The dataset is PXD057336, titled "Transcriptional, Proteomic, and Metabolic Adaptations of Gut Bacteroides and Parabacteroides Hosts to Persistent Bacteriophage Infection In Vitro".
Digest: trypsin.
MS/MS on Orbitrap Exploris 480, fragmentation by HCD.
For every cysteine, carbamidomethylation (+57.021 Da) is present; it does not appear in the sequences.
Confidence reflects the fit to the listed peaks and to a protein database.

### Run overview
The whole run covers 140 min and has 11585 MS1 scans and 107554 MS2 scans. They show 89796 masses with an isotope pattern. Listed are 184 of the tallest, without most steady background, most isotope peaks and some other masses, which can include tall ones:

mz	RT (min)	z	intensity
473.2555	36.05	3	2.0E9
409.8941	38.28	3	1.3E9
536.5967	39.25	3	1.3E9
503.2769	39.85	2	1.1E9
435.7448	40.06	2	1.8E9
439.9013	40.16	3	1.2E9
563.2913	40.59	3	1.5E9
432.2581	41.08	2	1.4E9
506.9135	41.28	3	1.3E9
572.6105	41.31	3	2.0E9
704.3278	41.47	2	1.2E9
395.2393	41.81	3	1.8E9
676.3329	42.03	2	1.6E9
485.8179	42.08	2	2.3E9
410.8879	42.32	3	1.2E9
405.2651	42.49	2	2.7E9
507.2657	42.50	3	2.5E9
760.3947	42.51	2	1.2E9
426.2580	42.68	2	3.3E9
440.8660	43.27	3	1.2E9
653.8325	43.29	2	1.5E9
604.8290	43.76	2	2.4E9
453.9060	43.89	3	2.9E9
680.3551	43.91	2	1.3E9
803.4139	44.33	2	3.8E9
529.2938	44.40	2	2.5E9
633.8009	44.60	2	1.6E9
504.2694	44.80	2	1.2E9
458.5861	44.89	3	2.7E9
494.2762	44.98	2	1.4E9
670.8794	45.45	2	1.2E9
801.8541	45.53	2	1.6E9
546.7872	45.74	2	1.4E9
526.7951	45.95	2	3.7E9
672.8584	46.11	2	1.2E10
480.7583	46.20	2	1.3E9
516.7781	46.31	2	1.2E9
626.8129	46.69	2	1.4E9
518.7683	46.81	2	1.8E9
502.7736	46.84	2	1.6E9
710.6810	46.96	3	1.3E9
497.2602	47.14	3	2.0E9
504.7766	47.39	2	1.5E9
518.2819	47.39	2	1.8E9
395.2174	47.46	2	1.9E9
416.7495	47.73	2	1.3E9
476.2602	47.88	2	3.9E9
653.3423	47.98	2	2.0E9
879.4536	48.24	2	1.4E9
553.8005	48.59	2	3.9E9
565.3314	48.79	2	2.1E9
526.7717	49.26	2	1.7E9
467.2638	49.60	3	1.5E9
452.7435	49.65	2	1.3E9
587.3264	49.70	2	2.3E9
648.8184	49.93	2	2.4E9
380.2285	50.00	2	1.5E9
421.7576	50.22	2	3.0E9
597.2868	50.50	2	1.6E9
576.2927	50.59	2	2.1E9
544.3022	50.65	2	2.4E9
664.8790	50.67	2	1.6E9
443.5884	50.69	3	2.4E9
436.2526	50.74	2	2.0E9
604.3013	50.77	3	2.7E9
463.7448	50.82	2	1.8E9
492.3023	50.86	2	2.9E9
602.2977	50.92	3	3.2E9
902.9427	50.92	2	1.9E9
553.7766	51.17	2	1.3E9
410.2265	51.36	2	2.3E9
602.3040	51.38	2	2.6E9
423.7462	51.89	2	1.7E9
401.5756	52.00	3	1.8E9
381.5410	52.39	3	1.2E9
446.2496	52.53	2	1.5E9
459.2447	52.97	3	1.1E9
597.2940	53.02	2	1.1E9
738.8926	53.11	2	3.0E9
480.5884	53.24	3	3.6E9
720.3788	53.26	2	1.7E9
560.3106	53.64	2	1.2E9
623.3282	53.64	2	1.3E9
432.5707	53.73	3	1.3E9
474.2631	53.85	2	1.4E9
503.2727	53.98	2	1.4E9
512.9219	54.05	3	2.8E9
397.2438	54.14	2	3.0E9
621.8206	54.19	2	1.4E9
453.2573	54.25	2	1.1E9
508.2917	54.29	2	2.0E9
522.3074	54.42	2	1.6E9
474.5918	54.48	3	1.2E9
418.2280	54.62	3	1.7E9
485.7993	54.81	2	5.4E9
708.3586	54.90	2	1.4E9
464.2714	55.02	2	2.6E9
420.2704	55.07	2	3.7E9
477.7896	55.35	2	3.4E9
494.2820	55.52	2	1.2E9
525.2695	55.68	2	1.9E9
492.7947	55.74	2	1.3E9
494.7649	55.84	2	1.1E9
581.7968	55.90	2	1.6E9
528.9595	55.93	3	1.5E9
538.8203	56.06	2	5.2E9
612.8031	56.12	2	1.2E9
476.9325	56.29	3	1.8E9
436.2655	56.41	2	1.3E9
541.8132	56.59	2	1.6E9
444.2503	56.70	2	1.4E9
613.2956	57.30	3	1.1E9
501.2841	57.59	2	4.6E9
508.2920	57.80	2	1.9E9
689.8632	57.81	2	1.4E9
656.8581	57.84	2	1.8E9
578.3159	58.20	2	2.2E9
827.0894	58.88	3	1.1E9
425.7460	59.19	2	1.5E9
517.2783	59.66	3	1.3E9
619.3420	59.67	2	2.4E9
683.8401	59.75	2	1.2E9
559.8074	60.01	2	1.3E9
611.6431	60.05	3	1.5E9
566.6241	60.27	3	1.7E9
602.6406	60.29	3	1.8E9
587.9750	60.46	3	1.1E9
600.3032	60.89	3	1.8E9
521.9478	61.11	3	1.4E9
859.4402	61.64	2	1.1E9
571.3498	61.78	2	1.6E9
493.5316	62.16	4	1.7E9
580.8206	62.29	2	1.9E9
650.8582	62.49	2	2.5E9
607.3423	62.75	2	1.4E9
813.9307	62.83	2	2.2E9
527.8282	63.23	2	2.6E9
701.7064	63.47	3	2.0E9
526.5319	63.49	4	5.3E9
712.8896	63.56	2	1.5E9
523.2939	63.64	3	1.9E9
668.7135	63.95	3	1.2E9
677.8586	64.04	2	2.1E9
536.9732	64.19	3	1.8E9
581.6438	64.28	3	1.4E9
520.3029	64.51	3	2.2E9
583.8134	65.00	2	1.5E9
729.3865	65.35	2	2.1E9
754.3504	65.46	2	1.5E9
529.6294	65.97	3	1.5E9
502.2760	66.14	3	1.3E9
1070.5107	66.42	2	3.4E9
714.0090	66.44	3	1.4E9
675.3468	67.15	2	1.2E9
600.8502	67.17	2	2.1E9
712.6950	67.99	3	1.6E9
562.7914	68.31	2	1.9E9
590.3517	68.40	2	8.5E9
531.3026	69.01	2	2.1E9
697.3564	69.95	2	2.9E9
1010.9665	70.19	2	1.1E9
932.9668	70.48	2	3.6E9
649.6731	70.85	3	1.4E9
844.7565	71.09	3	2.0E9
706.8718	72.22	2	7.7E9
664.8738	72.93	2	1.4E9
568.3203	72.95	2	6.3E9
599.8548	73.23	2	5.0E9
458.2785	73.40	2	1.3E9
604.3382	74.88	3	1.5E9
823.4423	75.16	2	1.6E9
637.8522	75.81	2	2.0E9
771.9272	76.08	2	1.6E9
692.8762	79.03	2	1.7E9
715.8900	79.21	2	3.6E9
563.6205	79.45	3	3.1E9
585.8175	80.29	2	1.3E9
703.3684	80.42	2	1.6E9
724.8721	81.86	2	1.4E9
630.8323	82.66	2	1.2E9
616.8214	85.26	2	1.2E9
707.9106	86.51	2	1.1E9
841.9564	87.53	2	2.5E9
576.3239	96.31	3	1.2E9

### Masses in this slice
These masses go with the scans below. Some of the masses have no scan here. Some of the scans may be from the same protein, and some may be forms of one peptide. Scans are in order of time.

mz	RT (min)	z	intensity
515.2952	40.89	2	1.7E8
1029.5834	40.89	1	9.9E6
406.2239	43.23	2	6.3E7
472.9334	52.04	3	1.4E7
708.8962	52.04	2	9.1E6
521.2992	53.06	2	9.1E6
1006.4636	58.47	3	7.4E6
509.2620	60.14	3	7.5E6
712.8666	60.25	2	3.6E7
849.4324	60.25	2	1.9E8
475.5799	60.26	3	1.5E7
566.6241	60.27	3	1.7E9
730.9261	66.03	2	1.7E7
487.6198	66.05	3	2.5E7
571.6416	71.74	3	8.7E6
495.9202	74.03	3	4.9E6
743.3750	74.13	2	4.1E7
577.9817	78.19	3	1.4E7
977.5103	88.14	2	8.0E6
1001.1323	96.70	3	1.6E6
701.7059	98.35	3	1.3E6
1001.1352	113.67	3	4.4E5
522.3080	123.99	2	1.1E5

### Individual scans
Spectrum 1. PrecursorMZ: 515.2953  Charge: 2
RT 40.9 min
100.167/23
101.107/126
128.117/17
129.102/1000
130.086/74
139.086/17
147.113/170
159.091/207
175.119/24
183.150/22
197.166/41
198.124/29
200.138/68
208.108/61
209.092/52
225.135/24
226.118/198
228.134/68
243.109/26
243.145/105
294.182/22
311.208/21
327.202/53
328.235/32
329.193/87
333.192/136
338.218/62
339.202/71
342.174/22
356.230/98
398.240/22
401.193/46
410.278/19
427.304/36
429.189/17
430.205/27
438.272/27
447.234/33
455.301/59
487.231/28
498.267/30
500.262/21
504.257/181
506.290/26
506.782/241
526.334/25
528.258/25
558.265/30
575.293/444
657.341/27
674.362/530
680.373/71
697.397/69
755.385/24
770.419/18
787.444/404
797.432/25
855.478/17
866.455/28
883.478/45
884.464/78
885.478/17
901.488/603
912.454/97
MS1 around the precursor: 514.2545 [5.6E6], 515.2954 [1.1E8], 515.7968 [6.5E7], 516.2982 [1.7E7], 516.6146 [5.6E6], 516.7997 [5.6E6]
What it could be:
  KNIVAGNWK, probability 99%
From: Triosephosphate isomerase (tpiA, A0A139LST5, Bacteroides intestinalis)
Ions assigned:
101.107	a1
129.102	y1-H2O
130.086	y1-NH3
147.113	y1
159.091	immonium W
200.138	int(NI-CO)
225.135	b2-H2O
226.118	b2-NH3
228.134	int(NI)
243.109	int(AGN)
243.145	b2
327.202	int(NIV)
328.235	a3
333.192	y2
338.218	b3-H2O
339.202	b3-NH3
342.174	int(VAGN)
356.230	b3
398.240	int(NIVA)
427.304	a4
429.189	int(AGNW)
430.205	y3-NH3
438.272	b4-NH3
447.234	y3
455.301	b4
487.231	y4-NH3
504.257	y4
506.290	precursor-H2O++
506.782	precursor-NH3++
526.334	b5
558.265	y5-NH3
575.293	y5
657.341	y6-NH3
674.362	y6
680.373	b7-NH3
697.397	b7
770.419	y7-NH3
787.444	y7
855.478	a8
866.455	b8-NH3
883.478	b8
884.464	y8-NH3
901.488	y8

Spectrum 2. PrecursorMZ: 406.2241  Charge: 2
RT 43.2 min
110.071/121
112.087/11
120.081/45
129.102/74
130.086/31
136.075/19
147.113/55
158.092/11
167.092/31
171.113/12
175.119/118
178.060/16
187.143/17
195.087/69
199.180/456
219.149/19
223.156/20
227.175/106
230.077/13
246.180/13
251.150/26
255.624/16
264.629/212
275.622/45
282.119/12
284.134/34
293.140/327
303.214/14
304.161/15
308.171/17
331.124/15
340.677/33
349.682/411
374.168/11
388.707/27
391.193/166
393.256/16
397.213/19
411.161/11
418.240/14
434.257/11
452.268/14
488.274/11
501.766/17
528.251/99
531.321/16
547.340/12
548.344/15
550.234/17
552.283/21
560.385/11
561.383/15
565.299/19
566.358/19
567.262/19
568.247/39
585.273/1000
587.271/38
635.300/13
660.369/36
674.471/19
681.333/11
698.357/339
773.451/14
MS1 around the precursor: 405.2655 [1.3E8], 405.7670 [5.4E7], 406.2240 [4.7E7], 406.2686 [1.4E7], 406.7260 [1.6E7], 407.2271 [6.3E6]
What it could be:
  ILGHSER, probability 99%
From: Triosephosphate isomerase (tpiA, A0A139LST5, Bacteroides intestinalis)
Ions assigned:
110.071	immonium H
112.087	immonium R-NH3
158.092	y1-NH3
167.092	int(GH-CO)
171.113	int(LG)
175.119	y1
195.087	int(GH)
199.180	a2
227.175	b2
255.624	y4-H2O++
264.629	y4++
282.119	int(GHS)
284.134	y5-H2O++
293.140	y5++
304.161	y2
308.171	int(LGH)
340.677	y6-H2O++
349.682	y6++
374.168	y3-NH3
391.193	y3
411.161	int(GHSE)
528.251	y4
567.262	y5-H2O
568.247	y5-NH3
585.273	y5
681.333	y6-NH3
698.357	y6

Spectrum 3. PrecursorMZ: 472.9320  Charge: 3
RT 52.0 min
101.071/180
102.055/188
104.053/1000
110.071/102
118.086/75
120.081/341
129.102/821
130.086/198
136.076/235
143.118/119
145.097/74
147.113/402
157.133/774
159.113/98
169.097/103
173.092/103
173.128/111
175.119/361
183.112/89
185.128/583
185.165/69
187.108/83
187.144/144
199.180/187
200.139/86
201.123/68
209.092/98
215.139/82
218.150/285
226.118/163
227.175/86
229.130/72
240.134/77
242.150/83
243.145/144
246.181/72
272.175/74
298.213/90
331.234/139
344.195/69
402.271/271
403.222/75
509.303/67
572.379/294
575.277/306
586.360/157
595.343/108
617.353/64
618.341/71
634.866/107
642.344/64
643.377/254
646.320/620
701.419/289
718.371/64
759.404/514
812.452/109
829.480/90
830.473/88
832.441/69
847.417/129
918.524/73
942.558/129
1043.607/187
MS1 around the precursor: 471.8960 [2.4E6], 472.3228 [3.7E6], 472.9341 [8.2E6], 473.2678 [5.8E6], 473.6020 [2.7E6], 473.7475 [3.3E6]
What it could be:
  MNKTLQEGIALAK, probability 99%
From: Triosephosphate isomerase (tpiA, A0A139LST5, Bacteroides intestinalis)
Ions assigned:
101.071	immonium Q
102.055	immonium E
104.053	immonium M
129.102	y1-H2O
130.086	y1-NH3
147.113	y1
200.139	y2-H2O
201.123	y2-NH3
218.150	y2
242.150	int(GIA)
298.213	int(IAL)
331.234	y3
344.195	int(NKT)
402.271	y4
572.379	y6
586.360	y11++
634.866	y12-NH3++
643.377	y12++
701.419	y7
812.452	y8-NH3
829.480	y8
942.558	y9
1043.607	y10

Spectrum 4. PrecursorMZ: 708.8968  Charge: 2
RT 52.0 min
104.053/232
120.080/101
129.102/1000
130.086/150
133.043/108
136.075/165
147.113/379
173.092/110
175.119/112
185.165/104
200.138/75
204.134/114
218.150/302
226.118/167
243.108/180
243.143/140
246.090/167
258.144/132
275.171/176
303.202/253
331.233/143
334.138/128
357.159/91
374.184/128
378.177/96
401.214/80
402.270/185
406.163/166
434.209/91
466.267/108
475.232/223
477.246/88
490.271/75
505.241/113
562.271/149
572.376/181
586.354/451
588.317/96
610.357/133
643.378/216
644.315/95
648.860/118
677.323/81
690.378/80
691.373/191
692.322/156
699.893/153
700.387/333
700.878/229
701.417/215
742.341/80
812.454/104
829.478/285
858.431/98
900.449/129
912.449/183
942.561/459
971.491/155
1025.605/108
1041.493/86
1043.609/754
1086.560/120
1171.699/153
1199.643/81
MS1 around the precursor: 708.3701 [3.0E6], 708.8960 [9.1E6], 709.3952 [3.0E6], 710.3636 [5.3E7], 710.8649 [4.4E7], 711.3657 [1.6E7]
The same neutral mass as scan 3, at another charge and at about the same time. Recurring here: that scan's y4, y6, y7, y8, y9, y10, y11++ and y12++.
What it could be:
  MNKTLQEGIALAK, probability 99%
From: Triosephosphate isomerase (tpiA, A0A139LST5, Bacteroides intestinalis)
Ions assigned:
104.053	immonium M
129.102	y1-H2O
130.086	y1-NH3
147.113	y1
200.138	y2-H2O
218.150	y2
243.143	int(NK)
246.090	b2
331.233	y3
357.159	b3-NH3
374.184	b3
402.270	y4
475.232	b4
572.376	y6
586.354	y11++
588.317	b5
643.378	y12++
699.893	precursor-H2O++
700.387	precursor-NH3++
701.417	y7
812.454	y8-NH3
829.478	y8
942.561	y9
1025.605	y10-H2O
1043.609	y10
1086.560	b10
1171.699	y11
1199.643	b11

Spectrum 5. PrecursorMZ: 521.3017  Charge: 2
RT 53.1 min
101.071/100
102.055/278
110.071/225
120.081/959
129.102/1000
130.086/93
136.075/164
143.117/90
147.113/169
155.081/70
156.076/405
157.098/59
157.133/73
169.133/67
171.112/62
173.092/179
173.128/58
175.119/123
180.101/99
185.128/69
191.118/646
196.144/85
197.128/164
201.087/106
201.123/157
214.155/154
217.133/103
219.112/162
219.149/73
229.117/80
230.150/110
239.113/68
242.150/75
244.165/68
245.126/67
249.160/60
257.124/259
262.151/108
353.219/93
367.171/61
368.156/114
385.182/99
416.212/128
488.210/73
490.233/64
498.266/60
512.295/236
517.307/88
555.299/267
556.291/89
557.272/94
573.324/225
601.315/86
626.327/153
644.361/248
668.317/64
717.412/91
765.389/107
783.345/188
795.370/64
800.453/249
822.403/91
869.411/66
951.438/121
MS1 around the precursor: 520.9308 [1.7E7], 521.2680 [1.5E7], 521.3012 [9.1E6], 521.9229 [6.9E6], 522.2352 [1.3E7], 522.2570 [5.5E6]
What it could be:
  QLGVAPSLEK, probability 90%
From: Uncharacterized protein (DWX27_11240, A0AAQ0LNN4, Bacteroides intestinalis)
Ions assigned:
101.071	a1
102.055	immonium E
129.102	y1-H2O
130.086	y1-NH3
147.113	y1
214.155	a2
242.150	b2
512.295	precursor-H2O++
573.324	y5
644.361	y6
800.453	y8

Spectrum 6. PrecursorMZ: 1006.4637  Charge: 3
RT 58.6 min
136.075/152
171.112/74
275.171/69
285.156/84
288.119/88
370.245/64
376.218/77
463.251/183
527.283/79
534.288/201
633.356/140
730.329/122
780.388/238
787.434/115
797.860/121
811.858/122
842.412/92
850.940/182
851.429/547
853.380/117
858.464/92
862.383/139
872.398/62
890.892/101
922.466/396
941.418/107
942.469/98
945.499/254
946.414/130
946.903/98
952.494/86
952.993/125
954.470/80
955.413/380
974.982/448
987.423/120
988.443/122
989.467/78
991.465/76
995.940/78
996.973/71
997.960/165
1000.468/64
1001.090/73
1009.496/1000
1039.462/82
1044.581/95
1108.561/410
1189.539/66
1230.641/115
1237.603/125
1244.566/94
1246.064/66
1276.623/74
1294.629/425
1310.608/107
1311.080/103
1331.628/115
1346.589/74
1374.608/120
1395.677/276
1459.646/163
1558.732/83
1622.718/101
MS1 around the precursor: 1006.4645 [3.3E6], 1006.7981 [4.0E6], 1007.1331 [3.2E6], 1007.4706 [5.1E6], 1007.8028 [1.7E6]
What it could be:
  IGVGAENCADKESGAYTGEVSAAM[Oxidation]VASTGAK, probability 99%
From: a variant or close relative of Triosephosphate isomerase (tpiA, A0A139LST5, Bacteroides intestinalis)
Ions assigned:
136.075	immonium Y
171.112	b2
275.171	y3
285.156	int(GVGA)
288.119	int(TGE)
376.218	y4
463.251	y5
527.283	b6
534.288	y6
633.356	y7
730.329	b15++
780.388	y8
787.434	y9-CH4SO
811.858	b16++
851.429	y9
853.380	b17-H2O++
858.464	y10-CH4SO
862.383	b17++
872.398	b9
890.892	b18++
922.466	y10
945.499	y11-CH4SO
946.414	b19-H2O++
946.903	b19-NH3++
955.413	b19++
987.423	b10
995.940	b20-H2O++
1000.468	precursor-H2O+++
1009.496	y11
1039.462	b21-H2O++
1108.561	y12
1237.603	y13
1244.566	b12
1246.064	y25++
1276.623	y14-H2O
1294.629	y14
1374.608	y28++
1395.677	y15
1459.646	b15
1558.732	y16
1622.718	b16

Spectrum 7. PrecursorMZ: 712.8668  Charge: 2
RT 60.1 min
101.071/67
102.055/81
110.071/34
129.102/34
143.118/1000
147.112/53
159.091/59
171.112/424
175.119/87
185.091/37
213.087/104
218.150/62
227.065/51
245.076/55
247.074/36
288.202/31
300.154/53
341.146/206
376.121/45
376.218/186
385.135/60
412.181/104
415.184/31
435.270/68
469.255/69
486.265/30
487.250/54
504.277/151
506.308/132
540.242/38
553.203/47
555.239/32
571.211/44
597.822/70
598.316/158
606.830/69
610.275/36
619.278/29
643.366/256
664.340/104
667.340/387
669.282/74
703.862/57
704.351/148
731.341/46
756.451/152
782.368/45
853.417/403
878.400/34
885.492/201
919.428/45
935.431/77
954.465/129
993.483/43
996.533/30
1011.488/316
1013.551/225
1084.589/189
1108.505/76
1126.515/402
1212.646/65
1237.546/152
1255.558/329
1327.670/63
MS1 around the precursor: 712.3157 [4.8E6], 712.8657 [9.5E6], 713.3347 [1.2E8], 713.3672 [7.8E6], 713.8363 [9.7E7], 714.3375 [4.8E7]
What it could be:
  PDQAQEIHAFIR, probability 99%
From: Triosephosphate isomerase (tpiA, A0A139LST5, Bacteroides intestinalis)
Ions assigned:
101.071	immonium Q
102.055	immonium E
110.071	immonium H
175.119	y1
185.091	a2
213.087	b2
288.202	y2
341.146	b3
412.181	b4
435.270	y3
469.255	int(IHAF)
506.308	y4
540.242	b5
597.822	y10-H2O++
598.316	y10-NH3++
606.830	y10++
643.366	y5
664.340	y11++
669.282	b6
703.862	precursor-H2O++
704.351	precursor-NH3++
756.451	y6
782.368	b7
885.492	y7
919.428	b8
996.533	y8-NH3
1013.551	y8
1084.589	y9
1212.646	y10
1327.670	y11

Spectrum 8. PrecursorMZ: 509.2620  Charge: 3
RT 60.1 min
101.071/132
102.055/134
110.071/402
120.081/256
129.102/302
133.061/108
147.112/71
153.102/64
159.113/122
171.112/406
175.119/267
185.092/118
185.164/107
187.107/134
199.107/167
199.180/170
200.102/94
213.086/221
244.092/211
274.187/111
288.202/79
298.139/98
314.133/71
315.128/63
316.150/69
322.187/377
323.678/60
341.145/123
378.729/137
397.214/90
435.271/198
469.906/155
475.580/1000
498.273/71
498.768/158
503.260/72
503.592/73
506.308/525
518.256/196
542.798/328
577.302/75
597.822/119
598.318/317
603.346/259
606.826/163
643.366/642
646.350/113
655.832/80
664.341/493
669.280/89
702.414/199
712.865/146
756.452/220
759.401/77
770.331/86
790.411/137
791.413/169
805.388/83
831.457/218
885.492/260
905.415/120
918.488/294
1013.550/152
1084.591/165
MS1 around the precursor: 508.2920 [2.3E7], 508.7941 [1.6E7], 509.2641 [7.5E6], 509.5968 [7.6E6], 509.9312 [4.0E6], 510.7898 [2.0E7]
Relative to scan 7, this peptide measures about 101.05 Da heavier. Shared peaks include that scan's y4, y5, y6, y7, y8, y9, y10++ and y11++. Shifted by that mass: scan 7's b2 to 314.133 (b3 here), b6 to 770.331 (b7 here).
What it could be:
  TPDQAQEIHAFIR, probability 99%
From: Triosephosphate isomerase (tpiA, A0A139LST5, Bacteroides intestinalis)
Ions assigned:
101.071	immonium Q
102.055	immonium E
110.071	immonium H
120.081	immonium F
171.112	a2
175.119	y1
185.092	int(PD-CO)
199.107	b2
200.102	int(QA)
213.086	int(PD)
244.092	int(DQ)
288.202	y2
314.133	b3
315.128	int(DQA)
322.187	y5++
341.145	int(PDQ)
378.729	y6++
435.271	y3
475.580	y12+++
498.273	y8-H2O++
498.768	y8-NH3++
503.260	precursor-H2O+++
503.592	precursor-NH3+++
506.308	y4
542.798	y9++
597.822	y10-H2O++
598.318	y10-NH3++
606.826	y10++
643.366	y5
655.832	y11-NH3++
664.341	y11++
669.280	int(PDQAQE)
712.865	y12++
756.452	y6
770.331	b7
885.492	y7
1013.550	y8
1084.591	y9

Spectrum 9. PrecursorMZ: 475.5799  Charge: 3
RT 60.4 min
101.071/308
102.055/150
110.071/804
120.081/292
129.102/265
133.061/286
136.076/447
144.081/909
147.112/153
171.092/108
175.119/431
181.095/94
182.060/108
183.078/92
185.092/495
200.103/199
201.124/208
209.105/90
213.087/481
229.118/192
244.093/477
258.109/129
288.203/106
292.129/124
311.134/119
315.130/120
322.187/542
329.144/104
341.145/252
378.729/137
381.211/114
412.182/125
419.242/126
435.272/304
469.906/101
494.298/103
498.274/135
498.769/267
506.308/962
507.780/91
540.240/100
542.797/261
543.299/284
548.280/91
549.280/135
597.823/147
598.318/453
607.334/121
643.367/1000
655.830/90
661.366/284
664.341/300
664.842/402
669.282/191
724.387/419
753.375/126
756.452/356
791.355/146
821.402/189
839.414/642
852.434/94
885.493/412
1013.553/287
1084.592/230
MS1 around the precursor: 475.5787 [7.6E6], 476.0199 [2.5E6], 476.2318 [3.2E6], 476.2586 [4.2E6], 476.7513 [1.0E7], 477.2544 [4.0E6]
Same neutral mass as scan 7, at another charge and at about the same time. The peaks in common include that scan's y3, y4, y5, y6, y7, y8, y9 and y11++.
What it could be:
  PDQAQEIHAFIR, probability 99%
From: Triosephosphate isomerase (tpiA, A0A139LST5, Bacteroides intestinalis)
Ions assigned:
101.071	immonium Q
102.055	immonium E
110.071	immonium H
120.081	immonium F
175.119	y1
185.092	a2
200.103	int(QA)
209.105	int(HA)
213.087	b2
244.093	int(DQ)
258.109	int(QE)
288.203	y2
311.134	int(AQE-H2O)
315.130	int(DQA)
322.187	y5++
329.144	int(AQE)
341.145	b3
378.729	y6++
412.182	b4
435.272	y3
469.906	precursor-NH3+++
498.274	y8-H2O++
498.769	y8-NH3++
506.308	y4
540.240	b5
542.797	y9++
543.299	y9++ iso1
597.823	y10-H2O++
598.318	y10-NH3++
643.367	y5
655.830	y11-NH3++
664.341	y11++
664.842	y11++ iso1
669.282	b6
756.452	y6
885.493	y7
1013.553	y8
1084.592	y9

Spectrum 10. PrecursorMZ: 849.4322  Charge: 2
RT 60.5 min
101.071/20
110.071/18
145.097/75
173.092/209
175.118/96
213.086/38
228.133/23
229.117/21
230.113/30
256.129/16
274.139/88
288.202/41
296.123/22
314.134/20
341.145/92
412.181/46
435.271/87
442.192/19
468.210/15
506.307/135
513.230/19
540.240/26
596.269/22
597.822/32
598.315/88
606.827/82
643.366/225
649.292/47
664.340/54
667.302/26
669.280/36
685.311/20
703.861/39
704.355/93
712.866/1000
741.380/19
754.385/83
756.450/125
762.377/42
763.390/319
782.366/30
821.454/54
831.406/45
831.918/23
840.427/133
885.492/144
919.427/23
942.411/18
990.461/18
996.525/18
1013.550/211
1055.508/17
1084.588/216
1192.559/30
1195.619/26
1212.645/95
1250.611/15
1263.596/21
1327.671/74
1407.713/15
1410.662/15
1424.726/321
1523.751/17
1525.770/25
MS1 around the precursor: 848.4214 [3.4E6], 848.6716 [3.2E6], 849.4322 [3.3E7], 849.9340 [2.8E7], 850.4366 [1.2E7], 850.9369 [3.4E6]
Against scan 8, the neutral mass is about 172.09 Da heavier. The peaks in common include scan 8's y5, y6, y7, y8, y9, y10++, y11++ and y12++. Shifted by that mass: that scan's b7 to 942.411 (b9 here).
What it could be:
  TATPDQAQEIHAFIR, probability 99%
From: Triosephosphate isomerase (tpiA, A0A139LST5, Bacteroides intestinalis)
Ions assigned:
101.071	immonium Q
110.071	immonium H
145.097	a2
173.092	b2
175.118	y1
213.086	int(PD)
256.129	b3-H2O
274.139	b3
288.202	y2
296.123	int(TPD-H2O)
314.134	int(TPD)
341.145	int(PDQ)
412.181	int(PDQA)
435.271	y3
442.192	int(TPDQ)
468.210	b5-H2O
506.307	y4
540.240	int(PDQAQ)
596.269	b6-H2O
597.822	y10-H2O++
598.315	y10-NH3++
606.827	y10++
643.366	y5
664.340	y11++
667.302	b7-H2O
669.280	int(PDQAQE)
685.311	b7
703.861	y12-H2O++
704.355	y12-NH3++
712.866	y12++
754.385	y13-H2O++
756.450	y6
762.377	b14++
763.390	y13++
840.427	precursor-H2O++
885.492	y7
942.411	b9
996.525	y8-NH3
1013.550	y8
1055.508	b10
1084.588	y9
1192.559	b11
1195.619	y10-NH3
1212.645	y10
1263.596	b12
1327.671	y11
1410.662	b13
1424.726	y12
1523.751	b14
1525.770	y13

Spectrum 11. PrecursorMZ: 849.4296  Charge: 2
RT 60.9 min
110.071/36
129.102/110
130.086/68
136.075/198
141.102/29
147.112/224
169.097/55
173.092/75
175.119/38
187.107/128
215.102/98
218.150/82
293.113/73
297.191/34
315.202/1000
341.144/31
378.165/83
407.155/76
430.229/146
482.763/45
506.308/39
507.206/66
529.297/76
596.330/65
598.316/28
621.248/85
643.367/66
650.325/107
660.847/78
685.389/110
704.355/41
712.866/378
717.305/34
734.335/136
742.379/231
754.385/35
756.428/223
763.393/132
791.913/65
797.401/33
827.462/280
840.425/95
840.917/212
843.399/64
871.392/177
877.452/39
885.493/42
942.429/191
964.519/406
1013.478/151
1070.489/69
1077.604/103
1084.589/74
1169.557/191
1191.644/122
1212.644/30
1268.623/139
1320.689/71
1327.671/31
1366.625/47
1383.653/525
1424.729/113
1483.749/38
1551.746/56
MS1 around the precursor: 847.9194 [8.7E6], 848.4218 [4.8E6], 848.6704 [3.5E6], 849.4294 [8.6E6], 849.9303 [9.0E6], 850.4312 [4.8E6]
The same precursor as scan 10 and at about the same time. The peaks in common include scan 10's y5, y7, y9, y10, y11, y12, y12++ and y13++.
What it could be:
  TATPDQAQEIHAFIR, probability 99%
From: Triosephosphate isomerase (tpiA, A0A139LST5, Bacteroides intestinalis)
Ions assigned:
110.071	immonium H
173.092	b2
175.119	y1
341.144	int(PDQ)
506.308	y4
598.316	y10-NH3++
643.367	y5
704.355	y12-NH3++
712.866	y12++
754.385	y13-H2O++
763.393	y13++
840.425	precursor-H2O++
840.917	precursor-NH3++
885.493	y7
1084.589	y9
1212.644	y10
1327.671	y11
1424.729	y12

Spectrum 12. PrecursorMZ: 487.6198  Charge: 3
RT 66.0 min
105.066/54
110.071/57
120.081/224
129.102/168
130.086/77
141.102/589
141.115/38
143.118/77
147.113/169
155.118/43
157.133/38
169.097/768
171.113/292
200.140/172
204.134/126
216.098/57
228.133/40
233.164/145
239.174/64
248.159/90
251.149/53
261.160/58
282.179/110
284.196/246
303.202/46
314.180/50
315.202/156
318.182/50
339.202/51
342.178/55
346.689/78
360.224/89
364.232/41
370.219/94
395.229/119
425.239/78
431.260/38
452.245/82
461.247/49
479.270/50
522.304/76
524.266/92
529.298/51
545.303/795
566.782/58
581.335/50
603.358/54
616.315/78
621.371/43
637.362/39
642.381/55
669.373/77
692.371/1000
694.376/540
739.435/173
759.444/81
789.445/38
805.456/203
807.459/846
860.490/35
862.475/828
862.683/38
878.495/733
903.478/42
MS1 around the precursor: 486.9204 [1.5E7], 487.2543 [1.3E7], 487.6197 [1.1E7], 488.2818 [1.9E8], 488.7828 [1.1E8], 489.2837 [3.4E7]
What it could be:
  IHLASVTPLVDPAK, probability 90%
From: Triosephosphate isomerase (tpiA, A0A139LST5, Bacteroides intestinalis)
Ions assigned:
110.071	immonium H
129.102	y1-H2O
130.086	y1-NH3
147.113	y1
200.140	y2-H2O
251.149	b2
315.202	y3
364.232	b3
370.219	y7++
522.304	b5
529.298	y5
603.358	b6-H2O
621.371	b6
642.381	y6
739.435	y7

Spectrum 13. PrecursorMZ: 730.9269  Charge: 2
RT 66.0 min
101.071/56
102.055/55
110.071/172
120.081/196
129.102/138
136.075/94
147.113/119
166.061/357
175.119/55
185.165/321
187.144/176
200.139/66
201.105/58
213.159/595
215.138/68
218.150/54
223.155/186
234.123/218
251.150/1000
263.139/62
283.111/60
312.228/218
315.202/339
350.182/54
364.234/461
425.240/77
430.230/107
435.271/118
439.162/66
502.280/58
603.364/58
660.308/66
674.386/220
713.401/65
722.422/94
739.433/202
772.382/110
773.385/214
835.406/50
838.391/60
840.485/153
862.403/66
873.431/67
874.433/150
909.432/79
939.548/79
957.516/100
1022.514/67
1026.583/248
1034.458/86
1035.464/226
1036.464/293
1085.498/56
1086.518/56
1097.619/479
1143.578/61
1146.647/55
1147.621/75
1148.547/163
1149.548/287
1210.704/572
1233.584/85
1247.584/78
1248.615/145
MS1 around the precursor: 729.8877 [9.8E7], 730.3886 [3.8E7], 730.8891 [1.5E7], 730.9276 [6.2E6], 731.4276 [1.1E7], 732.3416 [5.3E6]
Same neutral mass as scan 12, in a different charge state and at about the same time. Shared peaks include that scan's b2, b3, y1, y3 and y7.
What it could be:
  IHLASVTPLVDPAK, probability 99%
From: Triosephosphate isomerase (tpiA, A0A139LST5, Bacteroides intestinalis)
Ions assigned:
110.071	immonium H
129.102	y1-H2O
147.113	y1
185.165	int(LV-CO)
200.139	y2-H2O
213.159	int(LV)
218.150	y2
223.155	a2
251.150	b2
315.202	y3
364.234	b3
425.240	int(PLVD)
430.230	y4
435.271	b4
603.364	b6-H2O
674.386	y13++
722.422	b7
739.433	y7
840.485	y8
939.548	y9
1026.583	y10
1097.619	y11
1146.647	b11
1210.704	y12

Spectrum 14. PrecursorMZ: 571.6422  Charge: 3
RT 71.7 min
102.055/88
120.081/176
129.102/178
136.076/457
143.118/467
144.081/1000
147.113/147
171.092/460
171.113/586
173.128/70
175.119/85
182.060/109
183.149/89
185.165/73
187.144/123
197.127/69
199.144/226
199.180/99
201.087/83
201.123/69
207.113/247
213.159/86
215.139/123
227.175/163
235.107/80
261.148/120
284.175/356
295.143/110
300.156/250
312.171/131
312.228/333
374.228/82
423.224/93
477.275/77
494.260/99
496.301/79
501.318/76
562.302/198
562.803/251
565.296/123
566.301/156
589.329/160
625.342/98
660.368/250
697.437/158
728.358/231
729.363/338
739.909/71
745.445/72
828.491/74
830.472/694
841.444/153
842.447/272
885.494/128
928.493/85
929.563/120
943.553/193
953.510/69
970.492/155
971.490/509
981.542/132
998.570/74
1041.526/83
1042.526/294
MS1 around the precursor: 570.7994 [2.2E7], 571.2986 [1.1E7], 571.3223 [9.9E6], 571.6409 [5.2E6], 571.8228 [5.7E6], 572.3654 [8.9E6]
What it could be:
  AYYGETVAILEEKVK, probability 90%
From: Triosephosphate isomerase (tpiA, A0A139LST5, Bacteroides intestinalis)
Ions assigned:
102.055	immonium E
129.102	y1-H2O
136.076	immonium Y
147.113	y1
207.113	a2
235.107	b2
739.909	y13++
745.445	y6
929.563	y8
Looks chimeric with: VAELYAAFEK [z=2] - b2 171.113, b3 300.156, y3 423.224, y4 494.260, y5 565.296, y6 728.358, y7 841.444, y8 970.492, y9 1041.526

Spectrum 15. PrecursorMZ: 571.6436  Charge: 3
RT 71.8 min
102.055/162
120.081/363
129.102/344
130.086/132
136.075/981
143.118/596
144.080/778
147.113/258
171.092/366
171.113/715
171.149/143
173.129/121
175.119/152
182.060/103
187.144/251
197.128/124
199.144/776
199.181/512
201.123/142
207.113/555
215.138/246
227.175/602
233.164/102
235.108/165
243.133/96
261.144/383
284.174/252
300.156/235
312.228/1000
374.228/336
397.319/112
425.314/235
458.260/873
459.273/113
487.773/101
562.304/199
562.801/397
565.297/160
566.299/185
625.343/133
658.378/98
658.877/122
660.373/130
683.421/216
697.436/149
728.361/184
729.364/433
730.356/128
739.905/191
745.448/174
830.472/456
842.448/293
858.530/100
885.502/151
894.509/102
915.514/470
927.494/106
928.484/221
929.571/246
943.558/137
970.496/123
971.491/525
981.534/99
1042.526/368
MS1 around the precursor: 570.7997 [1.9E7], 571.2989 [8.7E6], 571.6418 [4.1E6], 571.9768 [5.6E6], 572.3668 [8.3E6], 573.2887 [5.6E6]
The same precursor as scan 14 and at about the same time. Shared peaks include scan 14's b2, y1, y6, y8 and y13++.
What it could be:
  AYYGETVAILEEKVK, probability 90%
From: Triosephosphate isomerase (tpiA, A0A139LST5, Bacteroides intestinalis)
Ions assigned:
102.055	immonium E
129.102	y1-H2O
130.086	y1-NH3
136.075	immonium Y
147.113	y1
207.113	a2
235.108	b2
658.378	y12++
658.877	y12++ iso1
739.905	y13++
745.448	y6
858.530	y7
929.571	y8

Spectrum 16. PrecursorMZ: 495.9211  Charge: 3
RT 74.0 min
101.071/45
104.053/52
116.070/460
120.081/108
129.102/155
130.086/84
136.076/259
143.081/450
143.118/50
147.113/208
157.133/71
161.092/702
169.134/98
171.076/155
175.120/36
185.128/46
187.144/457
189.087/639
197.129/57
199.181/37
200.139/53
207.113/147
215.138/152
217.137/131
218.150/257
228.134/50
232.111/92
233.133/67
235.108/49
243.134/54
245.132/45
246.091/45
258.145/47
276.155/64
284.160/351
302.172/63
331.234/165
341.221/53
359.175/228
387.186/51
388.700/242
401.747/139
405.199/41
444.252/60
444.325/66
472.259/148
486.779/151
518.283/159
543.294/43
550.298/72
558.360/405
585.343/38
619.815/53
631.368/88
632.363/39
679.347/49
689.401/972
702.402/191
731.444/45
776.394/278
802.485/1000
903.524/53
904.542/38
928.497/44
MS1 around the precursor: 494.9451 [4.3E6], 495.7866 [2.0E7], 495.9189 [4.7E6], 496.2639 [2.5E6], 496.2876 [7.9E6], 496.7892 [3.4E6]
Against scan 14, the neutral mass is about 227.16 Da lighter. Shared peaks include that scan's b2 and y1. Moved by the same mass: scan 14's y6 to 518.283 (y4 here), y8 to 702.402 (y6 here).
What it could be:
  AYYGETVAILEEK, probability 90%
From: Triosephosphate isomerase (tpiA, A0A139LST5, Bacteroides intestinalis)
Ions assigned:
129.102	y1-H2O
130.086	y1-NH3
136.076	immonium Y
147.113	y1
207.113	a2
235.108	b2
258.145	y2-H2O
276.155	y2
387.186	y3-H2O
405.199	y3
518.283	y4
631.368	y5
702.402	y6
Looks chimeric with: STIMNLLAK [z=2] - b2 189.087, y2 218.150, b3 302.172, y3 331.234, y5 558.360, y6 689.401, y7 802.485

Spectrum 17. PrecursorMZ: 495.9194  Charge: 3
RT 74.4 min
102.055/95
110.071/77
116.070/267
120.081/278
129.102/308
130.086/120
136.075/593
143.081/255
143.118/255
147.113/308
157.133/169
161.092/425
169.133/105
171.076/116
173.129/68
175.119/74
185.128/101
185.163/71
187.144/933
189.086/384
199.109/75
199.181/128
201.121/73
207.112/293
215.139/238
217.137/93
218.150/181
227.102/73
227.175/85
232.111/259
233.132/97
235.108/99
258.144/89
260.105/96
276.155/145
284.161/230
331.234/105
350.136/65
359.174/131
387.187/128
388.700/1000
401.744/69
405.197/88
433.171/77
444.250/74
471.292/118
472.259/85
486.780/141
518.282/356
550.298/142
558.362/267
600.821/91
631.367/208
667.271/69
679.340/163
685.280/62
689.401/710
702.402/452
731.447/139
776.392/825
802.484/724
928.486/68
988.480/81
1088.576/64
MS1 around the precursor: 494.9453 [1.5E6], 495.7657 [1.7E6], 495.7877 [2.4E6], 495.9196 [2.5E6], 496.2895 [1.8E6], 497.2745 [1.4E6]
Same precursor as scan 16 and at about the same time. Recurring here: that scan's b2, y1, y2, y3, y4, y5 and y6.
What it could be:
  AYYGETVAILEEK, probability 99%
From: Triosephosphate isomerase (tpiA, A0A139LST5, Bacteroides intestinalis)
Ions assigned:
102.055	immonium E
129.102	y1-H2O
130.086	y1-NH3
136.075	immonium Y
147.113	y1
207.112	a2
235.108	b2
258.144	y2-H2O
276.155	y2
350.136	int(YGE)
387.187	y3-H2O
405.197	y3
518.282	y4
631.367	y5
667.271	b6-H2O
685.280	b6
702.402	y6
1088.576	y10
Looks chimeric with: STIMNLLAK [z=2] - b2 189.086, y2 218.150, y3 331.234, y5 558.362, y6 689.401, y7 802.484

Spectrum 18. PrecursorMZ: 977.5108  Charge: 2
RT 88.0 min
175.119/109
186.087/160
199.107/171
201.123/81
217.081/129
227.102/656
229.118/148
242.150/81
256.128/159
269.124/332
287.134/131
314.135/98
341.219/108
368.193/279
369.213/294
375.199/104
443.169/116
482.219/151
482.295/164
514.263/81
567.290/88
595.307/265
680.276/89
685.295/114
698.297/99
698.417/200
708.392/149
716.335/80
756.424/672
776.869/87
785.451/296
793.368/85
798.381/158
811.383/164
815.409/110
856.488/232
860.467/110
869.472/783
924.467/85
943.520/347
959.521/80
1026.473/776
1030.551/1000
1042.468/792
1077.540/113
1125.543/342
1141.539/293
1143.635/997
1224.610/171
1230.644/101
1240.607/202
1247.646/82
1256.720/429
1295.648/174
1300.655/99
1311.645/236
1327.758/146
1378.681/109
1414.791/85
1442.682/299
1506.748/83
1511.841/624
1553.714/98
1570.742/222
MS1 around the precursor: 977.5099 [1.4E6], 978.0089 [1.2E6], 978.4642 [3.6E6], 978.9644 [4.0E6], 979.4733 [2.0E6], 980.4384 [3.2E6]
What it could be:
  SEPEPSAIISSASPILAER, probability 99%
From: Uncharacterized protein (DWX27_11240, A0AAQ0LNN4, Bacteroides intestinalis)
Ions assigned:
175.119	y1
199.107	int(EP-CO)
201.123	int(IS)
217.081	b2
227.102	int(EP)
256.128	int(PSA)
287.134	y2-NH3
314.135	b3
369.213	int(PSAI)
375.199	y3
482.295	int(PSAII)
595.307	int(PEPSAI)
698.297	b7
698.417	y6
756.424	y15++
785.451	y7
793.368	b8-H2O
811.383	b8
856.488	y8
860.467	y17-H2O++
869.472	y17++
924.467	b9
943.520	y9
1030.551	y10
1143.635	y11
1256.720	y12
1327.758	y13
1414.791	y14
1511.841	y15
Looks chimeric with: NATVQMAVVPM[Oxidation]LCGSSFK [z=2] - b2 186.087, b5 514.263, y6 685.295, b7 716.335, y7 798.381, b8 815.409, y9 1042.468, y10 1141.539, y11 1240.607, y12 1311.645, y13 1442.682, y14 1570.742

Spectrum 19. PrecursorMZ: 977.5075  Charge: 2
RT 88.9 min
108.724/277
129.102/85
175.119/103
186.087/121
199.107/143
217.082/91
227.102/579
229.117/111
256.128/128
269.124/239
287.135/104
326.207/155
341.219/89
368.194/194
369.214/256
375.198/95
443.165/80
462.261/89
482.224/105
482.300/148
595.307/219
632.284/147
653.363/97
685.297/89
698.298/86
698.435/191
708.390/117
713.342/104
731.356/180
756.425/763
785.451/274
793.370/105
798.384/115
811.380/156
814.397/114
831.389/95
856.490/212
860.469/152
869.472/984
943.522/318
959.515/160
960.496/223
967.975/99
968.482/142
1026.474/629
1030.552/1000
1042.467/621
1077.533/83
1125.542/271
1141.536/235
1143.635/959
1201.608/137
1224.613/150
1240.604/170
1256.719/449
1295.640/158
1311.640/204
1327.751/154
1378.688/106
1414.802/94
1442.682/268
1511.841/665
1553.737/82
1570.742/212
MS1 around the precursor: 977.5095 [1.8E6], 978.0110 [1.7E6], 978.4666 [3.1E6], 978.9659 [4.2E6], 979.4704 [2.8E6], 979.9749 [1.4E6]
The same precursor as scan 18. The peaks in common include scan 18's y9, y10, y11, y12, y13, y15, y15++ and y17++.
What it could be:
  SEPEPSAIISSASPILAER, probability 99%
From: Uncharacterized protein (DWX27_11240, A0AAQ0LNN4, Bacteroides intestinalis)
Ions assigned:
175.119	y1
199.107	int(EP-CO)
217.082	b2
227.102	int(EP)
256.128	int(PSA)
287.135	y2-NH3
369.214	int(PSAI)
375.198	y3
482.224	int(PEPSA)
482.300	int(PSAII)
595.307	int(PEPSAI)
698.298	b7
756.425	y15++
785.451	y7
793.370	b8-H2O
811.380	b8
856.490	y8
860.469	y17-H2O++
869.472	y17++
943.522	y9
1030.552	y10
1143.635	y11
1256.719	y12
1327.751	y13
1511.841	y15
Looks chimeric with: NATVQMAVVPM[Oxidation]LCGSSFK [z=2] - b2 186.087, y6 685.297, y7 798.384, y9 1042.467, y10 1141.536, y11 1240.604, y12 1311.640, y13 1442.682, y14 1570.742

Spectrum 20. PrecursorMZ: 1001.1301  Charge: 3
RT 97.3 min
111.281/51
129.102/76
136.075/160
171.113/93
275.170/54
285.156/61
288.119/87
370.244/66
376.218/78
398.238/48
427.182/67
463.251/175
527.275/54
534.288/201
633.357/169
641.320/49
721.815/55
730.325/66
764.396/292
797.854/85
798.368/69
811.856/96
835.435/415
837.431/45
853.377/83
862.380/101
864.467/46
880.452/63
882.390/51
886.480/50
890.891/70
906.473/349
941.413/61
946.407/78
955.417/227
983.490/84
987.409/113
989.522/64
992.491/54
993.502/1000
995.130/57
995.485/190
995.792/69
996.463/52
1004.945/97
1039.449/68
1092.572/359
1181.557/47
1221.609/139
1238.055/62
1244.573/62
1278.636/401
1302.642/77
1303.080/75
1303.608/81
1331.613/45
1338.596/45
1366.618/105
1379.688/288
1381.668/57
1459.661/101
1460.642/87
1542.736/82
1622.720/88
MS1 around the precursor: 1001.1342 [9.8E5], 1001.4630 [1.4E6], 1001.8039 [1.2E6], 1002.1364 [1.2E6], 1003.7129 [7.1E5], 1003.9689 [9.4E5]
Against scan 6, the neutral mass is about 16.00 Da lighter. Shared peaks include that scan's b17++, b18++, b19++, y3, y4, y5, y6 and y7. Moved by the same mass: that scan's y8 to 764.396, y9 to 835.435, y10 to 906.473, y11 to 993.502, y12 to 1092.572.
What it could be:
  IGVGAENCADKESGAYTGEVSAAMVASTGAK, probability 99%
From: a variant or close relative of Triosephosphate isomerase (tpiA, A0A139LST5, Bacteroides intestinalis)
Ions assigned:
129.102	y1-H2O
136.075	immonium Y
171.113	b2
275.170	y3
285.156	int(GVGA)
288.119	int(TGE)
370.244	a5
376.218	y4
398.238	b5
463.251	y5
527.275	b6
534.288	y6
633.357	y7
641.320	b7
721.815	b15-NH3++
730.325	b15++
764.396	y8
811.856	b16++
835.435	y9
853.377	b17-H2O++
862.380	b17++
882.390	b18-NH3++
890.891	b18++
906.473	y10
946.407	b19-H2O++
955.417	b19++
987.409	b10
993.502	y11
995.130	precursor-H2O+++
1004.945	b20++
1039.449	b21-H2O++
1092.572	y12
1221.609	y13
1238.055	y25++
1244.573	b12
1278.636	y14
1331.613	b13
1366.618	y28++
1379.688	y15
1459.661	b15
1542.736	y16
1622.720	b16

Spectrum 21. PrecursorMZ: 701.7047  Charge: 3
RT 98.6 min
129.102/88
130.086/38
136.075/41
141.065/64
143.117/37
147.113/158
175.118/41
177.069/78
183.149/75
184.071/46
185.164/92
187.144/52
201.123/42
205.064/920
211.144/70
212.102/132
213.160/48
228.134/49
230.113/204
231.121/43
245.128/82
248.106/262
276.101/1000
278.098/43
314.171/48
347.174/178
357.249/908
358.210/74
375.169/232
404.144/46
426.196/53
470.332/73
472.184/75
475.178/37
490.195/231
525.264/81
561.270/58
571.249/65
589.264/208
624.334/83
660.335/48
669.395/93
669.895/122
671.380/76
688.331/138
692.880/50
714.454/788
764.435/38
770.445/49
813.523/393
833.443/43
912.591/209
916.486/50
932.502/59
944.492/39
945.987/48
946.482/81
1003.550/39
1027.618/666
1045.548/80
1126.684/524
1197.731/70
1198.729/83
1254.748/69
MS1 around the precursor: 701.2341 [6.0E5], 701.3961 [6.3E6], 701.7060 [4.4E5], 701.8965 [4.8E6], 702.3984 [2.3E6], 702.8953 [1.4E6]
What it could be: unassigned
Several fragments fit a peptide of similar m/z: M[Oxidation]GAVDVVPFIPIK [z=2] - y1 147.113, b2 205.064, b3 276.101, y3 357.249, b4 375.169, y4 470.332, b5 490.195, b6 589.264, b7 688.331, y6 714.454, y7 813.523, y8 912.591, y9 1027.618, y10 1126.684, y11 1197.731, y12 1254.748

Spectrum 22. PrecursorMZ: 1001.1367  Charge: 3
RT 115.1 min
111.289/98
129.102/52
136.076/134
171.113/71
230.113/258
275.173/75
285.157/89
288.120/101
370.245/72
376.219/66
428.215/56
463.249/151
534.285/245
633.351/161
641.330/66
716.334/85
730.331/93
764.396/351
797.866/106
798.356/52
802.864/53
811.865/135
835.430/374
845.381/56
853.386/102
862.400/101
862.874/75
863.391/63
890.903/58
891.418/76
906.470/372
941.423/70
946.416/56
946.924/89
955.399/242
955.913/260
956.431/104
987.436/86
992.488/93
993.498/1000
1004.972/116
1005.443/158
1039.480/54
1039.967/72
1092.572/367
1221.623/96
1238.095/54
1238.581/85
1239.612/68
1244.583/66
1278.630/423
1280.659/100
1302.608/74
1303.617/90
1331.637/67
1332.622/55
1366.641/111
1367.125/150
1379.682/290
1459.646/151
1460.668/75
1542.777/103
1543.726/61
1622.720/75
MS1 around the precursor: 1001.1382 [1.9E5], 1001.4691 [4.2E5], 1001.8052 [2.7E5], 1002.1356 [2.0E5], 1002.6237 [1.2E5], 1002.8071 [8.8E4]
The same precursor as scan 20, but 18 min later. The peaks in common include that scan's y8, y9, y10, y11, y12, y13, y14 and y15.
What it could be:
  IGVGAENCADKESGAYTGEVSAAMVASTGAK, probability 99%
From: a variant or close relative of Triosephosphate isomerase (tpiA, A0A139LST5, Bacteroides intestinalis)
Ions assigned:
129.102	y1-H2O
136.076	immonium Y
171.113	b2
230.113	int(SAA)
275.173	y3
285.157	int(GVGA)
288.120	int(TGE)
376.219	y4
463.249	y5
534.285	y6
633.351	y7
641.330	b7
730.331	b15++
764.396	y8
802.864	b16-H2O++
811.865	b16++
835.430	y9
853.386	b17-H2O++
862.400	b17++
890.903	b18++
906.470	y10
946.416	b19-H2O++
946.924	b19-H2O++ iso1
955.399	b19++
987.436	b10
993.498	y11
1039.480	b21-H2O++
1039.967	b21-NH3++
1092.572	y12
1221.623	y13
1278.630	y14
1379.682	y15
1459.646	b15
1542.777	y16
1622.720	b16

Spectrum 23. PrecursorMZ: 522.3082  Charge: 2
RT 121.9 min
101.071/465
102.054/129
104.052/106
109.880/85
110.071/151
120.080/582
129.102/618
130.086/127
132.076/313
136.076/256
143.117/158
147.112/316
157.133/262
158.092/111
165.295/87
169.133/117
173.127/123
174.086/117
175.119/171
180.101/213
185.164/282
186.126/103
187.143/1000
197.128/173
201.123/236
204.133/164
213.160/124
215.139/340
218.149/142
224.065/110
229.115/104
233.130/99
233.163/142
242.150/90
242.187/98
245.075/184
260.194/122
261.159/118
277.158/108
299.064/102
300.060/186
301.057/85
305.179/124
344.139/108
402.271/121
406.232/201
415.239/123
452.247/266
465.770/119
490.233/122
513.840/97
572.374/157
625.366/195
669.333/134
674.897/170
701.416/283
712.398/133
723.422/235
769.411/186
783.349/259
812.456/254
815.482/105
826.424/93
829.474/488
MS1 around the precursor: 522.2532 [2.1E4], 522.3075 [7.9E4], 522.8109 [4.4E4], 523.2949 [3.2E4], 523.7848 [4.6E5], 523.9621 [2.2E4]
Relative to scan 3, this peptide measures about 373.17 Da lighter. The peaks in common include that scan's y1, y2, y4, y6, y7 and y8.
What it could be:
  TLQEGIALAK, probability 99%
From: Triosephosphate isomerase (tpiA, A0A139LST5, Bacteroides intestinalis)
Ions assigned:
101.071	immonium Q
102.054	immonium E
129.102	y1-H2O
130.086	y1-NH3
147.112	y1
187.143	a2
197.128	b2-H2O
201.123	y2-NH3
215.139	b2
218.149	y2
242.150	int(GIA)
402.271	y4
406.232	y8-H2O++
415.239	y8++
572.374	y6
701.416	y7
812.456	y8-NH3
829.474	y8

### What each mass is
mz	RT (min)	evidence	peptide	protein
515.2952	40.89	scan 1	KNIVAGNWK	tpiA
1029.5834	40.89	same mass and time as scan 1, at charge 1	KNIVAGNWK	tpiA
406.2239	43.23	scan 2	ILGHSER	tpiA
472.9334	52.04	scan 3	MNKTLQEGIALAK	tpiA
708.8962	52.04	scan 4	MNKTLQEGIALAK	tpiA
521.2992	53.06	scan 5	QLGVAPSLEK	Uncharacterized protein (A0AAQ0LNN4)
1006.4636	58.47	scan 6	IGVGAENCADKESGAYTGEVSAAM[Oxidation]VASTGAK	a variant or close relative of tpiA
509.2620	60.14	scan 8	TPDQAQEIHAFIR	tpiA
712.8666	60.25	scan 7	PDQAQEIHAFIR	tpiA
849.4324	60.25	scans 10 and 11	TATPDQAQEIHAFIR	tpiA
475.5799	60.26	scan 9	PDQAQEIHAFIR	tpiA
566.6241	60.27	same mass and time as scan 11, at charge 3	TATPDQAQEIHAFIR	tpiA
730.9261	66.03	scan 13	IHLASVTPLVDPAK	tpiA
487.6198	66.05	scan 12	IHLASVTPLVDPAK	tpiA
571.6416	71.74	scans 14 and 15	AYYGETVAILEEKVK	tpiA
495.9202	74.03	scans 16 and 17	AYYGETVAILEEK	tpiA
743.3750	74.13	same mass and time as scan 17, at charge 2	AYYGETVAILEEK	tpiA
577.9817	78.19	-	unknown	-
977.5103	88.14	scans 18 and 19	SEPEPSAIISSASPILAER	Uncharacterized protein (A0AAQ0LNN4)
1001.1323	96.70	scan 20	IGVGAENCADKESGAYTGEVSAAMVASTGAK	a variant or close relative of tpiA
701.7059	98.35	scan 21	unknown	-
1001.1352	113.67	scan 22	IGVGAENCADKESGAYTGEVSAAMVASTGAK	a variant or close relative of tpiA
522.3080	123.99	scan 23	TLQEGIALAK	tpiA

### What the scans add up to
- Scans 1, 2, 3, 4, 6, 7, 8, 9, 10, 11, 12, 13, 14, 15, 16, 17, 20, 22 and 23: 11 peptides of Triosephosphate isomerase (tpiA, A0A139LST5, Bacteroides intestinalis) or of its close relatives.
- Scans 5, 18 and 19: 2 peptides of Uncharacterized protein (DWX27_11240, A0AAQ0LNN4, Bacteroides intestinalis). These scans cover residues 115-133 and 170-179 of its 209 residues.